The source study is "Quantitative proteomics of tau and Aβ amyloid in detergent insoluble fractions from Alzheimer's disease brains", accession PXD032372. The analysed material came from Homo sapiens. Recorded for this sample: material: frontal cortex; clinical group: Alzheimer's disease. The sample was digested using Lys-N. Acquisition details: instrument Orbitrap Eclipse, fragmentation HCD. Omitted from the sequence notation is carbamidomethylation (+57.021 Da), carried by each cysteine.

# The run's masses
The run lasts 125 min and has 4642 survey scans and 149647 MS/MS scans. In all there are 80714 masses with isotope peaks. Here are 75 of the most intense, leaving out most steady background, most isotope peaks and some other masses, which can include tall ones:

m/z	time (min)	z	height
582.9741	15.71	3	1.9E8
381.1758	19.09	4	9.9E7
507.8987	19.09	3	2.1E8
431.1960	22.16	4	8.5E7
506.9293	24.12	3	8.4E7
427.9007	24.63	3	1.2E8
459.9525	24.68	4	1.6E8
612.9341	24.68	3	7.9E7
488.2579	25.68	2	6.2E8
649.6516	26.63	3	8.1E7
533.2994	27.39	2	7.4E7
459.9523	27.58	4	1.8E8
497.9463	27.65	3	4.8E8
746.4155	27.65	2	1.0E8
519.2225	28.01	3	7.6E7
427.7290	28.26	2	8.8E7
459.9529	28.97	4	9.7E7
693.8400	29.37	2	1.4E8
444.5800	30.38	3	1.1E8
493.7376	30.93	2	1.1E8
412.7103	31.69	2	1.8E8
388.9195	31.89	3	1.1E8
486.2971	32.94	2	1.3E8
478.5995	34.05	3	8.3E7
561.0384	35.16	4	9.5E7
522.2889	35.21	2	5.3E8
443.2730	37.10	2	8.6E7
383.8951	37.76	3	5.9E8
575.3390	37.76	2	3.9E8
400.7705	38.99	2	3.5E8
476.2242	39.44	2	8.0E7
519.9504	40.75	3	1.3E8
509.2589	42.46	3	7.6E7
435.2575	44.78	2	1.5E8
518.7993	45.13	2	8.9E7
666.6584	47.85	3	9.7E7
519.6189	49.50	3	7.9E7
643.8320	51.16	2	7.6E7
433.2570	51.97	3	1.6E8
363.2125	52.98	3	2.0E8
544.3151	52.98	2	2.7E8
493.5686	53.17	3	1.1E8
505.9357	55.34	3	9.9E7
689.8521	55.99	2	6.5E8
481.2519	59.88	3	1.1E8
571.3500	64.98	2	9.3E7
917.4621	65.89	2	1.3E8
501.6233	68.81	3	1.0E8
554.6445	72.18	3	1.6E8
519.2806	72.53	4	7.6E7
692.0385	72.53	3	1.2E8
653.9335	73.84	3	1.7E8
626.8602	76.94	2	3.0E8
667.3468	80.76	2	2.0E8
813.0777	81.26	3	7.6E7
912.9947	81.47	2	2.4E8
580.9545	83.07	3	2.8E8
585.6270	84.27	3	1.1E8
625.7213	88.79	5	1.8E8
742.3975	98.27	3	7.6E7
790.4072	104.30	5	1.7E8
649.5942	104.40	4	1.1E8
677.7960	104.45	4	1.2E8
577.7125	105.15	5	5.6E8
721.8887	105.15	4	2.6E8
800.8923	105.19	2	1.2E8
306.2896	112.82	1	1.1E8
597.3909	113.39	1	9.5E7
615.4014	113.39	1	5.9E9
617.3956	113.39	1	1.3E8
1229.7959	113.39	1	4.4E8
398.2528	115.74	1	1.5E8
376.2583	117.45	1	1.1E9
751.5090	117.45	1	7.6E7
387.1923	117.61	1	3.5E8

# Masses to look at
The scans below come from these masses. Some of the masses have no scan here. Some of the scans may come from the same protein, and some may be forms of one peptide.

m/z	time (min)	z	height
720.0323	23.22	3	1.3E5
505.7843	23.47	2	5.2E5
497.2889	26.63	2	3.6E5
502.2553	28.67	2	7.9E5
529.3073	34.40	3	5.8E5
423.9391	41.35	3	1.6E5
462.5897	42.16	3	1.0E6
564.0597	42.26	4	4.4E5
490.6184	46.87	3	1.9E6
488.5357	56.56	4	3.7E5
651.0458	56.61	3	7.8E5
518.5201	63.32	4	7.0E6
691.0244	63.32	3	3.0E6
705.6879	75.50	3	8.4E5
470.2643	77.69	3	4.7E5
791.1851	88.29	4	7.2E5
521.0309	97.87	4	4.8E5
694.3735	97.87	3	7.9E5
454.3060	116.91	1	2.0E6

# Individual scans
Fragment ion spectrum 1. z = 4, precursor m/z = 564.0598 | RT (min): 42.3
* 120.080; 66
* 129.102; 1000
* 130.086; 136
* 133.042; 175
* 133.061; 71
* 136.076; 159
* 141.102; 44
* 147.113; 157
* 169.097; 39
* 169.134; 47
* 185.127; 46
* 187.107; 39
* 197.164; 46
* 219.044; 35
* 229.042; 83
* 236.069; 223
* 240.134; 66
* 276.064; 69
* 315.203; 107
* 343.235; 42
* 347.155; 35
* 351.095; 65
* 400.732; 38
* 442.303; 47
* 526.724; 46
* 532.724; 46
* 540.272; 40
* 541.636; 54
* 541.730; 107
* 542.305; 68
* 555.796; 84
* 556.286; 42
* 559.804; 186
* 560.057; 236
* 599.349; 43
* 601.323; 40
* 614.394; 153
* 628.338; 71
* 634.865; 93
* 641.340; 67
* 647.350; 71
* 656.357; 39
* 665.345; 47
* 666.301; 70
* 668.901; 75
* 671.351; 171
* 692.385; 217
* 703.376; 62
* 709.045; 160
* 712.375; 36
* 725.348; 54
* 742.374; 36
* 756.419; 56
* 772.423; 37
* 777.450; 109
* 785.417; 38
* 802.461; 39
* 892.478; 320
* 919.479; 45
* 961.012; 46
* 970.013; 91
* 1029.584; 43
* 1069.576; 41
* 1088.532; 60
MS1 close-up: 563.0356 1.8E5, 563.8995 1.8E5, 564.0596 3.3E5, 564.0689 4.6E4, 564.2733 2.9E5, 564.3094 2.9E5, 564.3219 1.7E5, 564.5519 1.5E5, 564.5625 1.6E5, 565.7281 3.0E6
Top candidate: KIEENQKDAENVGRLITPAK
Chance of being right: 0.99
From: Calcium-dependent secretion activator 1 (CADPS, Q9ULU8)
Labelled peaks:
y1-H2O 129.102
y1-NH3 130.086
y1 147.113
y3 315.203
a3 343.235
precursor-NH3(4+) 559.804
precursor-NH3(4+) iso1 560.057
y11(2+) 599.349
y17(3+) 628.338
y12(2+) 634.865
y18(3+) 671.351
y13(2+) 692.385
y19(3+) 709.045
b6-NH3 725.348
b6 742.374
y14(2+) 756.419
b16(2+) 919.479
b17-H2O(2+) 961.012
b17(2+) 970.013
Likely interfering peptide: KLTVTAYDCG [z=2] - y2 236.069, y3 351.095, b4 442.303, b7 777.450, b8 892.478

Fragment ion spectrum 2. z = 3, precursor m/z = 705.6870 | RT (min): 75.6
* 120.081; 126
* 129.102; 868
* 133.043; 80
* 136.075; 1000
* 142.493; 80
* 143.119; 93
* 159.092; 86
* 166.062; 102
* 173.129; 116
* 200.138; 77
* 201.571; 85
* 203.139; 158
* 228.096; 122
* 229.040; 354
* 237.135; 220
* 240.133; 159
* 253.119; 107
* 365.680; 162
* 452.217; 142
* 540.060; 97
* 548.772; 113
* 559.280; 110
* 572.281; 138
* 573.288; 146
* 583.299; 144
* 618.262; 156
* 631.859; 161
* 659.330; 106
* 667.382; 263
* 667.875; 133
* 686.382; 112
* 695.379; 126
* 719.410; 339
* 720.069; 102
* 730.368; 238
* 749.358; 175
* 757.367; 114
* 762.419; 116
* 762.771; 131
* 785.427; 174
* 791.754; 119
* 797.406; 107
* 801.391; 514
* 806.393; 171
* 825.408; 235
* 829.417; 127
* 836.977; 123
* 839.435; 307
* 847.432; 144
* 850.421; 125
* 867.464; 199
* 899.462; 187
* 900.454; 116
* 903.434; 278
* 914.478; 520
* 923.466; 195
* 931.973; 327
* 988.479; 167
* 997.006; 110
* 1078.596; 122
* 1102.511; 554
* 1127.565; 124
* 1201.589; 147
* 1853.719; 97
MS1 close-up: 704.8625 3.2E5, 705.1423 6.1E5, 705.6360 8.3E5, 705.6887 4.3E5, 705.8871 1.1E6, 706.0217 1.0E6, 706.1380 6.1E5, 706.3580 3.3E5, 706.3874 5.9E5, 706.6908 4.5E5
Top candidate: KCLEQAALVNYSRLSEYA
Chance of being right: 0.99
From: Calcium-dependent secretion activator 1 (CADPS, Q9ULU8)
Labelled peaks:
C(cam) immonium 133.043
Y immonium 136.075
y2 253.119
b6(2+) 365.680
b5 659.330
b6 730.368
b7 801.391
y7 825.408
b15(2+) 867.464
b8 914.478
b16-NH3(2+) 923.466
b16(2+) 931.973
y8 988.479
y9 1102.511
y10 1201.589

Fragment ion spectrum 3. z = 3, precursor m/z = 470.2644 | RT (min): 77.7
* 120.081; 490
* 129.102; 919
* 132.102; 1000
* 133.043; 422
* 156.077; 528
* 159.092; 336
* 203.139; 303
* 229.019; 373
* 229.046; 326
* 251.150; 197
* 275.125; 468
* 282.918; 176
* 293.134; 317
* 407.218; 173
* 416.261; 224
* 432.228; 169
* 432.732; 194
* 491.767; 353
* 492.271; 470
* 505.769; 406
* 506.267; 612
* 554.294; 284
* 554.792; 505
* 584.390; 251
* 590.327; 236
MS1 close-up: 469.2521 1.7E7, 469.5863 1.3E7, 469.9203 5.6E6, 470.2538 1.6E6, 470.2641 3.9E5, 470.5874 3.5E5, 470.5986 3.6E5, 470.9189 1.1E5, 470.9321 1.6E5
Top candidate: KICGRTFFPVAL
Chance of being right: 0.90
From: Zinc finger C2HC domain-containing protein 1A (ZC2HC1A, Q96GY0)
Labelled peaks:
F immonium 120.081
y1 132.102
C(cam) immonium 133.043
y2 203.139
b7(2+) 432.228
b8(2+) 505.769
b9(2+) 554.294

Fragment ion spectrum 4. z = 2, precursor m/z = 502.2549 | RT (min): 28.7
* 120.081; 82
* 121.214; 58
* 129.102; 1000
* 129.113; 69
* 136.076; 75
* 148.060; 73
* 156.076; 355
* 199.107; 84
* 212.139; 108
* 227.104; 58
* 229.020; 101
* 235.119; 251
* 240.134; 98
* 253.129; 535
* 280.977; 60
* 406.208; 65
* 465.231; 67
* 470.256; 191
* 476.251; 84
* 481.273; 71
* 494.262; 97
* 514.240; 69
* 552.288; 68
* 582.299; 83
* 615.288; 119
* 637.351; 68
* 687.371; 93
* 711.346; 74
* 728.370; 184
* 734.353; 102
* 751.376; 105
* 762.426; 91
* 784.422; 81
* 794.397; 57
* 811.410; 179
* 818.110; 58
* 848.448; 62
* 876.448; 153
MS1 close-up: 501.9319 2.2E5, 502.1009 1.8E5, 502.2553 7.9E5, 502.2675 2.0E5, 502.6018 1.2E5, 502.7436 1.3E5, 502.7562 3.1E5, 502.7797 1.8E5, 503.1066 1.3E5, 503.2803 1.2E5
Top candidate: KM[Oxidation]LTFNPH
Chance of being right: 0.99
From: Mitogen-activated protein kinase 1 (MAPK1, P28482)
Labelled peaks:
F immonium 120.081
y1 156.076
b2-CH4SO 212.139
y2-H2O 235.119
y2 253.129
precursor-CH4SO(2+) 470.256
internal LTFN 476.251
y4 514.240
y5 615.288
y6-NH3 711.346
y6 728.370
b6-NH3 734.353
b6 751.376
y7-CH4SO 811.410

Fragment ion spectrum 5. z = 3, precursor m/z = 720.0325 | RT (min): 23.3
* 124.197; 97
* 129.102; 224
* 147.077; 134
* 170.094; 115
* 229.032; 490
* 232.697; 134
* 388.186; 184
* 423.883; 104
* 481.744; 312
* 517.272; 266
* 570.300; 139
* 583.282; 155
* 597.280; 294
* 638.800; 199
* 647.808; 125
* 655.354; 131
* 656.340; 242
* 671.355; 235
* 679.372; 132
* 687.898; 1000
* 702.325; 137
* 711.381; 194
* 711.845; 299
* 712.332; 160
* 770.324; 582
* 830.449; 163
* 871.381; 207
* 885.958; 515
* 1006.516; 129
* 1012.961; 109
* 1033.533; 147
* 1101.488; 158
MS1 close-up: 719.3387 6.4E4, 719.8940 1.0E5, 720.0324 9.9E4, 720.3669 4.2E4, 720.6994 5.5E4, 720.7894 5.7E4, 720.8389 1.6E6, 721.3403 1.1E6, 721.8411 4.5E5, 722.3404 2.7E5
Top candidate: KKSNSPGTASSGSSRLPQPSGAG
Chance of being right: 0.60
From: Zinc finger C2HC domain-containing protein 1A (ZC2HC1A, Q96GY0), if the peptide is right
Labelled peaks:
b2(2+) 129.102
y2 147.077
y5 388.186
b14(2+) 638.800
b18(2+) 885.958
b21(2+) 1006.516
b22-NH3(2+) 1033.533
Likely interfering peptide: KPNMVTPGHACTQ [z=2] - b6 671.355, y7 770.324, y8 871.381, y10 1101.488

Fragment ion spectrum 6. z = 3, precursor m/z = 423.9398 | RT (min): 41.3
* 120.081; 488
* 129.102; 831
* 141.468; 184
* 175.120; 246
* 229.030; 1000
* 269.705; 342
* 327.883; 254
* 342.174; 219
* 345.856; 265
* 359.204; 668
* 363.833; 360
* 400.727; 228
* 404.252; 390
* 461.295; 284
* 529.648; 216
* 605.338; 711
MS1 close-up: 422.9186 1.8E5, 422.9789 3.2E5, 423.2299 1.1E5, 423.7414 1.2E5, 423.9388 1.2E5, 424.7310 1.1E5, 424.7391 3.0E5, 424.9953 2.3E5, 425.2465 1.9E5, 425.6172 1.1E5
Top candidate: KKPVIVFVPSR
Chance of being right: 0.90
From: U5 small nuclear ribonucleoprotein 200 kDa helicase (SNRNP200, O75643)
Labelled peaks:
F immonium 120.081
b2(2+) 129.102
y1 175.120
y3-NH3 342.174
y3 359.204
y5 605.338

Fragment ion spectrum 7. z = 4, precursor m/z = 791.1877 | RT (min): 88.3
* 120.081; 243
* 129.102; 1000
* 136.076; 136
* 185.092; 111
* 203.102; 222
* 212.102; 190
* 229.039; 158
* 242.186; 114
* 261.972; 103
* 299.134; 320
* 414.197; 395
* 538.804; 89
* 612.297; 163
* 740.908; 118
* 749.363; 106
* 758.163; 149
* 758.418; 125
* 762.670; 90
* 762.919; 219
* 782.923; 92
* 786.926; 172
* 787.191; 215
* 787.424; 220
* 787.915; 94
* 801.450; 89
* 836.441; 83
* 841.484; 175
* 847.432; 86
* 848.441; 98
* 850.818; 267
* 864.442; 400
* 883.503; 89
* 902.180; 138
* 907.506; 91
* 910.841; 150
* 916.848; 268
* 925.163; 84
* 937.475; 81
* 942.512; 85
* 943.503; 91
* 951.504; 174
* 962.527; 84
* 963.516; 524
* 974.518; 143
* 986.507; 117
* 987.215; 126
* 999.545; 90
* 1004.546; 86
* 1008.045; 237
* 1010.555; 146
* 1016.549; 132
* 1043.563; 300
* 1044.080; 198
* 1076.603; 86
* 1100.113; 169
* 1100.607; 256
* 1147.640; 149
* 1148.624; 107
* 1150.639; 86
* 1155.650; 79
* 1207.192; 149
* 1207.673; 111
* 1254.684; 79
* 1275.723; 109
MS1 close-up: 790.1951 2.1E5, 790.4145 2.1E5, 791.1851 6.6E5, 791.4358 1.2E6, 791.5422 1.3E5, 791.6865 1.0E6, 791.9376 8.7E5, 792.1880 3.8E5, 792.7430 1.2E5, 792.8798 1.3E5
Top candidate: KLFTESTGVLALEDKELGRVILHPTPNSP
Chance of being right: 0.90
From: Calcium-dependent secretion activator 1 (CADPS, Q9ULU8)
Labelled peaks:
F immonium 120.081
y2-H2O 185.092
y2 203.102
internal PN 212.102
b2 242.186
y3-H2O 299.134
y4 414.197
b10(2+) 538.804
y6 612.297
y7 749.363
precursor-NH3(4+) 786.926
b8-NH3 847.432
b23(3+) 850.818
b8 864.442
b25(3+) 916.848
y26(3+) 925.163
y17-H2O(2+) 942.512
y17(2+) 951.504
b9 963.516
b27(3+) 987.215
y18-NH3(2+) 999.545
y18(2+) 1008.045
y19(2+) 1043.563
b10 1076.603
y20(2+) 1100.113
y20(2+) iso1 1100.607
b11 1147.640
b21(2+) 1150.639
b22(2+) 1207.192
b23(2+) 1275.723

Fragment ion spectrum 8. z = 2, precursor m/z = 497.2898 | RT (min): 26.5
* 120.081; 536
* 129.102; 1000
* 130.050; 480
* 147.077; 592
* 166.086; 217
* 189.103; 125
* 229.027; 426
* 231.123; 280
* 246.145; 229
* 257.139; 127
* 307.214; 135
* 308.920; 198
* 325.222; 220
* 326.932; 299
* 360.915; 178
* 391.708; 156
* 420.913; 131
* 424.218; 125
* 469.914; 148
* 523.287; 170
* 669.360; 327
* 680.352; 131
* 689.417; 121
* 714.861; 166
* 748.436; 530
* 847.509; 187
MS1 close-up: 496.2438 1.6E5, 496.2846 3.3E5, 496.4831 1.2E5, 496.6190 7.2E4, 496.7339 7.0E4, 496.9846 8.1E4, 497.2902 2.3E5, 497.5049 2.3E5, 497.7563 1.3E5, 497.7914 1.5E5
Top candidate: KPVPPTQVQ
Chance of being right: 0.90
From: Calcium-dependent secretion activator 1 (CADPS, Q9ULU8)
Labelled peaks:
y1-NH3 130.050
y1 147.077
y2 246.145
b3-H2O 307.214
b3 325.222
internal PPTQ 424.218
internal PPTQV 523.287
y6 669.360
b7 748.436
b8 847.509

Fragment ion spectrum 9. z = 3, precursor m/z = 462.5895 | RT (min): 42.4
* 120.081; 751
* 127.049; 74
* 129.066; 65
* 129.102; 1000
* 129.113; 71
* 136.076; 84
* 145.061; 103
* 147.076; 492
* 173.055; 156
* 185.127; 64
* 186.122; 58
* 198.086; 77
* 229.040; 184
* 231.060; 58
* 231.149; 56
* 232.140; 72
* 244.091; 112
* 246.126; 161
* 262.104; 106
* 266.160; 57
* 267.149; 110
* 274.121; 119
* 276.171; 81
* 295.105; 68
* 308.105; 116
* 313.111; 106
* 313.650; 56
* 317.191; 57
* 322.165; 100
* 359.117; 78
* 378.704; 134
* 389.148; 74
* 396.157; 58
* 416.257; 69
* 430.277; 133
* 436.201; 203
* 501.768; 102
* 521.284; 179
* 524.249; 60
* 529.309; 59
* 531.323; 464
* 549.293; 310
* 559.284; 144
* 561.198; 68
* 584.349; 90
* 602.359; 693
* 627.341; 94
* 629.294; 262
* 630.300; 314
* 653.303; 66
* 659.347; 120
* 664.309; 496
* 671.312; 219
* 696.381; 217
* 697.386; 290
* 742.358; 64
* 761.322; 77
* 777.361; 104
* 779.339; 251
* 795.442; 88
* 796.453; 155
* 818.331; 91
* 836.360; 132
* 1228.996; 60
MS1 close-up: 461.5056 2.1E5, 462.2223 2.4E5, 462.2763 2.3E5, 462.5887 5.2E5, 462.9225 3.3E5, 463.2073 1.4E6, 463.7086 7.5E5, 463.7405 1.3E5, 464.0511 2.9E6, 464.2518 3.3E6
Top candidate: KHEEFIATIRAA
Chance of being right: 0.99
From: Zinc finger C2HC domain-containing protein 1A (ZC2HC1A, Q96GY0)
Labelled peaks:
F immonium 120.081
R immonium 129.113
b2 266.160
y3 317.191
y4 430.277
b4 524.249
y5 531.323
y6-H2O 584.349
y6 602.359
b5-H2O 653.303
b5 671.312

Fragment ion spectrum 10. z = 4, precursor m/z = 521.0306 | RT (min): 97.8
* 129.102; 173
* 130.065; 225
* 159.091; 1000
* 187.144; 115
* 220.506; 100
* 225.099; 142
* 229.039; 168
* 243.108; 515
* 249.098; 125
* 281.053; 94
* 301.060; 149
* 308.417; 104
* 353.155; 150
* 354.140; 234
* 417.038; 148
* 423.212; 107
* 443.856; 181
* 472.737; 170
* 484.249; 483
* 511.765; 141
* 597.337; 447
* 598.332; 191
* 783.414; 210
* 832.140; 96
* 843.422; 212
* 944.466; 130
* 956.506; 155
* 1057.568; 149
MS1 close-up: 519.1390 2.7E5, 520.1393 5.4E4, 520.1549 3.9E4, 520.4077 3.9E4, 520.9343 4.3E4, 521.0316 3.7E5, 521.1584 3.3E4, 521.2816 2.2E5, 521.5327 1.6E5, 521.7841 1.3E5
Top candidate: KEKDNIDITLQWLIQHS
Chance of being right: 0.90
From: ADP-ribosylation factor-like protein 8A (ARL8A, Q96BM9) (or a close relative)
Labelled peaks:
W immonium 159.091
y2-H2O 225.099
y2 243.108
y3-H2O 353.155
y3-NH3 354.140
y4 484.249
y5 597.337
y6 783.414
b7 843.422
b8 956.506
b9 1057.568

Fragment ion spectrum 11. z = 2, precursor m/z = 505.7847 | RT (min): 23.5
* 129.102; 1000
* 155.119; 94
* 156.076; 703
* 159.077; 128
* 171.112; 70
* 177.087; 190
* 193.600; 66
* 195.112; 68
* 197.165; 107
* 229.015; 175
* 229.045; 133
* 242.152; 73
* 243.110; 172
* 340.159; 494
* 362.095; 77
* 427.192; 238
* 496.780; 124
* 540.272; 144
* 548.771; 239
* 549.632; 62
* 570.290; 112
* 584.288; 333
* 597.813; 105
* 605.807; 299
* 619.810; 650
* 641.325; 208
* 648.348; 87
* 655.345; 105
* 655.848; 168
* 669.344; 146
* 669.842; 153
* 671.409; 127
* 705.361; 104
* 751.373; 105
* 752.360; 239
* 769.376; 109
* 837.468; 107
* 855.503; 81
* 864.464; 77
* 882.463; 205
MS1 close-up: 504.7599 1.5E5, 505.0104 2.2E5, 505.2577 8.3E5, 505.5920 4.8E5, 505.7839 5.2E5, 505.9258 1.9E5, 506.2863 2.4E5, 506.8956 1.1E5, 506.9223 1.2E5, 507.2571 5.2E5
Top candidate: KLQTLSPSH
Chance of being right: 0.99
From: Zinc finger C2HC domain-containing protein 1A (ZC2HC1A, Q96GY0)
Labelled peaks:
y1 156.076
y2 243.110
y3 340.159
y4 427.192
precursor-H2O(2+) 496.780
y5 540.272
y6 641.325
b6 671.409
y7-H2O 751.373
y7-NH3 752.360
y7 769.376
b8-H2O 837.468
b8 855.503
y8-H2O 864.464
y8 882.463

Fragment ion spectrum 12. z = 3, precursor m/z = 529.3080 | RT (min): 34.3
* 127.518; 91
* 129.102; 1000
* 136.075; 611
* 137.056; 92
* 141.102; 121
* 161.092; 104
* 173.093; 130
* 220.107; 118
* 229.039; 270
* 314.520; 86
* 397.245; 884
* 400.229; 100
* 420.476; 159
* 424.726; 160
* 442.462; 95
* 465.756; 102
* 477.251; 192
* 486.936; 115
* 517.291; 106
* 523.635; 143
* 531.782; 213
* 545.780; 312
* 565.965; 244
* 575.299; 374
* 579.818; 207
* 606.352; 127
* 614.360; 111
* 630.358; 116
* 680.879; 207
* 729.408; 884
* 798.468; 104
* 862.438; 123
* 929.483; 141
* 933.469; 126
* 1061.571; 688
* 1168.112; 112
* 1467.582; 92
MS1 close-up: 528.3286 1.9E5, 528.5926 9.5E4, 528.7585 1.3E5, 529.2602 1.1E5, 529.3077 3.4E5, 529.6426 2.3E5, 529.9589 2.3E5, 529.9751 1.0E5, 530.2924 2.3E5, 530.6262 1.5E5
Top candidate: KPTSRTQVYKPPAL
Chance of being right: 0.90
From: Zinc finger C2HC domain-containing protein 1A (ZC2HC1A, Q96GY0)
Labelled peaks:
Y immonium 136.075
y4 397.245
b7(2+) 400.229
precursor-NH3(3+) 523.635
y11(2+) 630.358
y12(2+) 680.879
y13(2+) 729.408
b9 1061.571

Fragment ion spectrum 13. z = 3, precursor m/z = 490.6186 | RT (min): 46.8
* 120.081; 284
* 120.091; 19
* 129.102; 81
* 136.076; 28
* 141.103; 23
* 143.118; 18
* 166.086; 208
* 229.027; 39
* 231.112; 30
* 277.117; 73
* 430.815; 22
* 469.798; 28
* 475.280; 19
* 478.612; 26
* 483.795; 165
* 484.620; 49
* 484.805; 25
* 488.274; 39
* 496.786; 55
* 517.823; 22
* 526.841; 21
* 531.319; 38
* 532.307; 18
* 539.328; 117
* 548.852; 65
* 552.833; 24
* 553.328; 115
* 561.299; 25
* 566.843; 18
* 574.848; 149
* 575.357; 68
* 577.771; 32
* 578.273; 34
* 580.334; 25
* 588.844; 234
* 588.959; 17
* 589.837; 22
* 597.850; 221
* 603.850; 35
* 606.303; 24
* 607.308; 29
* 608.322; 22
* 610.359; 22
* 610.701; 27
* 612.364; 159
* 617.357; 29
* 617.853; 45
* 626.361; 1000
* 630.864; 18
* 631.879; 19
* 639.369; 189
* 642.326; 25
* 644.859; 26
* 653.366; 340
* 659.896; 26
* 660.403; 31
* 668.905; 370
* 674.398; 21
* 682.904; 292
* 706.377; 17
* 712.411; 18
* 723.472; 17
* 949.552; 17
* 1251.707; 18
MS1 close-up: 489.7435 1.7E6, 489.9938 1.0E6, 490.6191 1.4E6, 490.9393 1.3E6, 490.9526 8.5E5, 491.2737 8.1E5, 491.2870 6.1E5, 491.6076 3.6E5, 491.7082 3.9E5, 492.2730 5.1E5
Top candidate: KRVRSLPEIDGLS
Chance of being right: 0.90
From: Calcium-dependent secretion activator 1 (CADPS, Q9ULU8) (or a close relative)
Labelled peaks:
b8-NH3(2+) 475.280
b8(2+) 483.795
precursor-H2O(3+) 484.620
b10-H2O(2+) 588.844
b10(2+) 597.850
b11-H2O(2+) 617.357
b11-NH3(2+) 617.853
b11(2+) 626.361
b12(2+) 682.904
b8-NH3 949.552
b11 1251.707

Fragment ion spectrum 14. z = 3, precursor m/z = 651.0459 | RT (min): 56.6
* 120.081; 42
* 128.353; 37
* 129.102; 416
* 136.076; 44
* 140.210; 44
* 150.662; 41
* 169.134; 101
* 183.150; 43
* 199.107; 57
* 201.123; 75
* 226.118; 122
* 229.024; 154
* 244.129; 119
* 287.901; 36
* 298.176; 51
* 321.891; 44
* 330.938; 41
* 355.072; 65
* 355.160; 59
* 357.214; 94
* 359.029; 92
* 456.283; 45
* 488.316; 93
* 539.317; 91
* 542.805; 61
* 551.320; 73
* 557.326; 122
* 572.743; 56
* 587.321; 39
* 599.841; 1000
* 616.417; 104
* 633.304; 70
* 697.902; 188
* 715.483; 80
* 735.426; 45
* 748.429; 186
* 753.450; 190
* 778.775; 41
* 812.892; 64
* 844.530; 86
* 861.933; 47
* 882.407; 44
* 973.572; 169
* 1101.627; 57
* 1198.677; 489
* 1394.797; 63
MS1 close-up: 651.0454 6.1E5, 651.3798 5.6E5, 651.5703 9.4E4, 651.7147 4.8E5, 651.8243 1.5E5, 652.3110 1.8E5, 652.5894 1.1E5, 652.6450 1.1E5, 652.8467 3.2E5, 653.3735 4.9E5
Top candidate: KDIVTPVPQEEVKTVIR
Chance of being right: 0.99
From: Calcium-dependent secretion activator 1 (CADPS, Q9ULU8)
Labelled peaks:
internal TP 199.107
internal VT 201.123
b2-H2O 226.118
b2 244.129
internal VTP 298.176
internal PQE 355.160
b3 357.214
b4 456.283
y4 488.316
b5-H2O 539.317
y9-NH3(2+) 542.805
y9(2+) 551.320
b5 557.326
y10(2+) 599.841
y5 616.417
y12(2+) 697.902
y6 715.483
y13(2+) 748.429
b7 753.450
y7 844.530
y8 973.572
y9 1101.627
y10 1198.677
y12 1394.797

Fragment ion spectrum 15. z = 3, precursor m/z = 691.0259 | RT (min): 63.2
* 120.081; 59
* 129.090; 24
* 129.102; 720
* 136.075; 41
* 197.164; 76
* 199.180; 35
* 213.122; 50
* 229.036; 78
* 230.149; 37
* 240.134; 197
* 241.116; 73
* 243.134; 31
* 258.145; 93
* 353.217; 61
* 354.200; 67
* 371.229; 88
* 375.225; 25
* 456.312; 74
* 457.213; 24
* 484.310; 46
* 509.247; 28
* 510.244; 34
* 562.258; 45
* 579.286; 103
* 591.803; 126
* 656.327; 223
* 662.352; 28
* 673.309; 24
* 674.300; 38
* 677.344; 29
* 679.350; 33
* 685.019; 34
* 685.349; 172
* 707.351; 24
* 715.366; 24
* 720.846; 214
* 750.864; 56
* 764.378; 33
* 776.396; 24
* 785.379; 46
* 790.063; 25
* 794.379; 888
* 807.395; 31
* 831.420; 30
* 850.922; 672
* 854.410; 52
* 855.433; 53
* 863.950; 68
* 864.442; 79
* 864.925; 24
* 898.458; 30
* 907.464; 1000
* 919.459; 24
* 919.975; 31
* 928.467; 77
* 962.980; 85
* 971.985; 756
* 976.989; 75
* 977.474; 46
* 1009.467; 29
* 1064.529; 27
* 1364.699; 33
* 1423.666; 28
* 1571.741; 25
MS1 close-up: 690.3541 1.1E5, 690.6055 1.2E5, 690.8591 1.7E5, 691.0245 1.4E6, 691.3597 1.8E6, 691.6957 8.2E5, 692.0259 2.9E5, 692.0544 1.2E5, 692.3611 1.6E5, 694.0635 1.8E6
Top candidate: KELIFEETARFQPGYRS
Chance of being right: 0.99
From: Mitogen-activated protein kinase 1 (MAPK1, P28482)
Labelled peaks:
F immonium 120.081
Y immonium 136.075
a2 230.149
b2-H2O 240.134
b2-NH3 241.116
internal EL 243.134
b2 258.145
b3-H2O 353.217
b3-NH3 354.200
b3 371.229
b4 484.310
y5-NH3 562.258
y5 579.286
y10(2+) 591.803
y11(2+) 656.327
precursor-H2O(3+) 685.019
precursor-NH3(3+) 685.349
y6 707.351
y12(2+) 720.846
y13-H2O(2+) 785.379
y13(2+) 794.379
y14(2+) 850.922
y7 854.410
y15-H2O(2+) 898.458
y15(2+) 907.464
y16-H2O(2+) 962.980
y16(2+) 971.985
y9-NH3 1064.529
y12-NH3 1423.666

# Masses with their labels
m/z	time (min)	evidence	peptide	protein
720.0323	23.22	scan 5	KKSNSPGTASSGSSRLPQPSGAG (uncertain)	ZC2HC1A, if the peptide is right
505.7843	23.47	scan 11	KLQTLSPSH	ZC2HC1A
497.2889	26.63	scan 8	KPVPPTQVQ	CADPS
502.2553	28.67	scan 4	KM[Oxidation]LTFNPH	MAPK1
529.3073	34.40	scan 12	KPTSRTQVYKPPAL	ZC2HC1A
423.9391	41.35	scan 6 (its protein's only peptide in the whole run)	KKPVIVFVPSR	SNRNP200 (rests on one peptide)
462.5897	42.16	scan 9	KHEEFIATIRAA	ZC2HC1A
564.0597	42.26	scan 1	KIEENQKDAENVGRLITPAK	CADPS
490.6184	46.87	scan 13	KRVRSLPEIDGLS	CADPS (or a close relative)
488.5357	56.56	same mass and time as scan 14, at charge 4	KDIVTPVPQEEVKTVIR	CADPS
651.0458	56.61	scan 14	KDIVTPVPQEEVKTVIR	CADPS
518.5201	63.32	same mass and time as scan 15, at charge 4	KELIFEETARFQPGYRS	MAPK1
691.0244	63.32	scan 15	KELIFEETARFQPGYRS	MAPK1
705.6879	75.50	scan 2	KCLEQAALVNYSRLSEYA	CADPS
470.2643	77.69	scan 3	KICGRTFFPVAL	ZC2HC1A
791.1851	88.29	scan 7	KLFTESTGVLALEDKELGRVILHPTPNSP	CADPS
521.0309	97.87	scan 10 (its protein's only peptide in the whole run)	KEKDNIDITLQWLIQHS	ARL8A (or a close relative) (rests on one peptide)
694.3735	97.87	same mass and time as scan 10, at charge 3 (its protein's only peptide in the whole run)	KEKDNIDITLQWLIQHS	ARL8A (or a close relative) (rests on one peptide)
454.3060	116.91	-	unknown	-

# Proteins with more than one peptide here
- Scans 1, 2, 7, 8, 13 and 14: 6 peptides of Calcium-dependent secretion activator 1 (CADPS, Q9ULU8). These scans cover residues 217-229, 461-489, 628-636 and 823-877 of its 1353 residues. 1 of the peptides could also come from a close relative.
- Scans 3, 9, 11 and 12: 4 peptides of Zinc finger C2HC domain-containing protein 1A (ZC2HC1A, Q96GY0). These scans cover residues 20-31, 83-94, 161-174 and 218-226 of its 325 residues. Scan 5 may belong here too.
- Scans 4 and 15: 2 peptides of Mitogen-activated protein kinase 1 (MAPK1, P28482). These scans cover residues 292-299 and 344-360 of its 360 residues.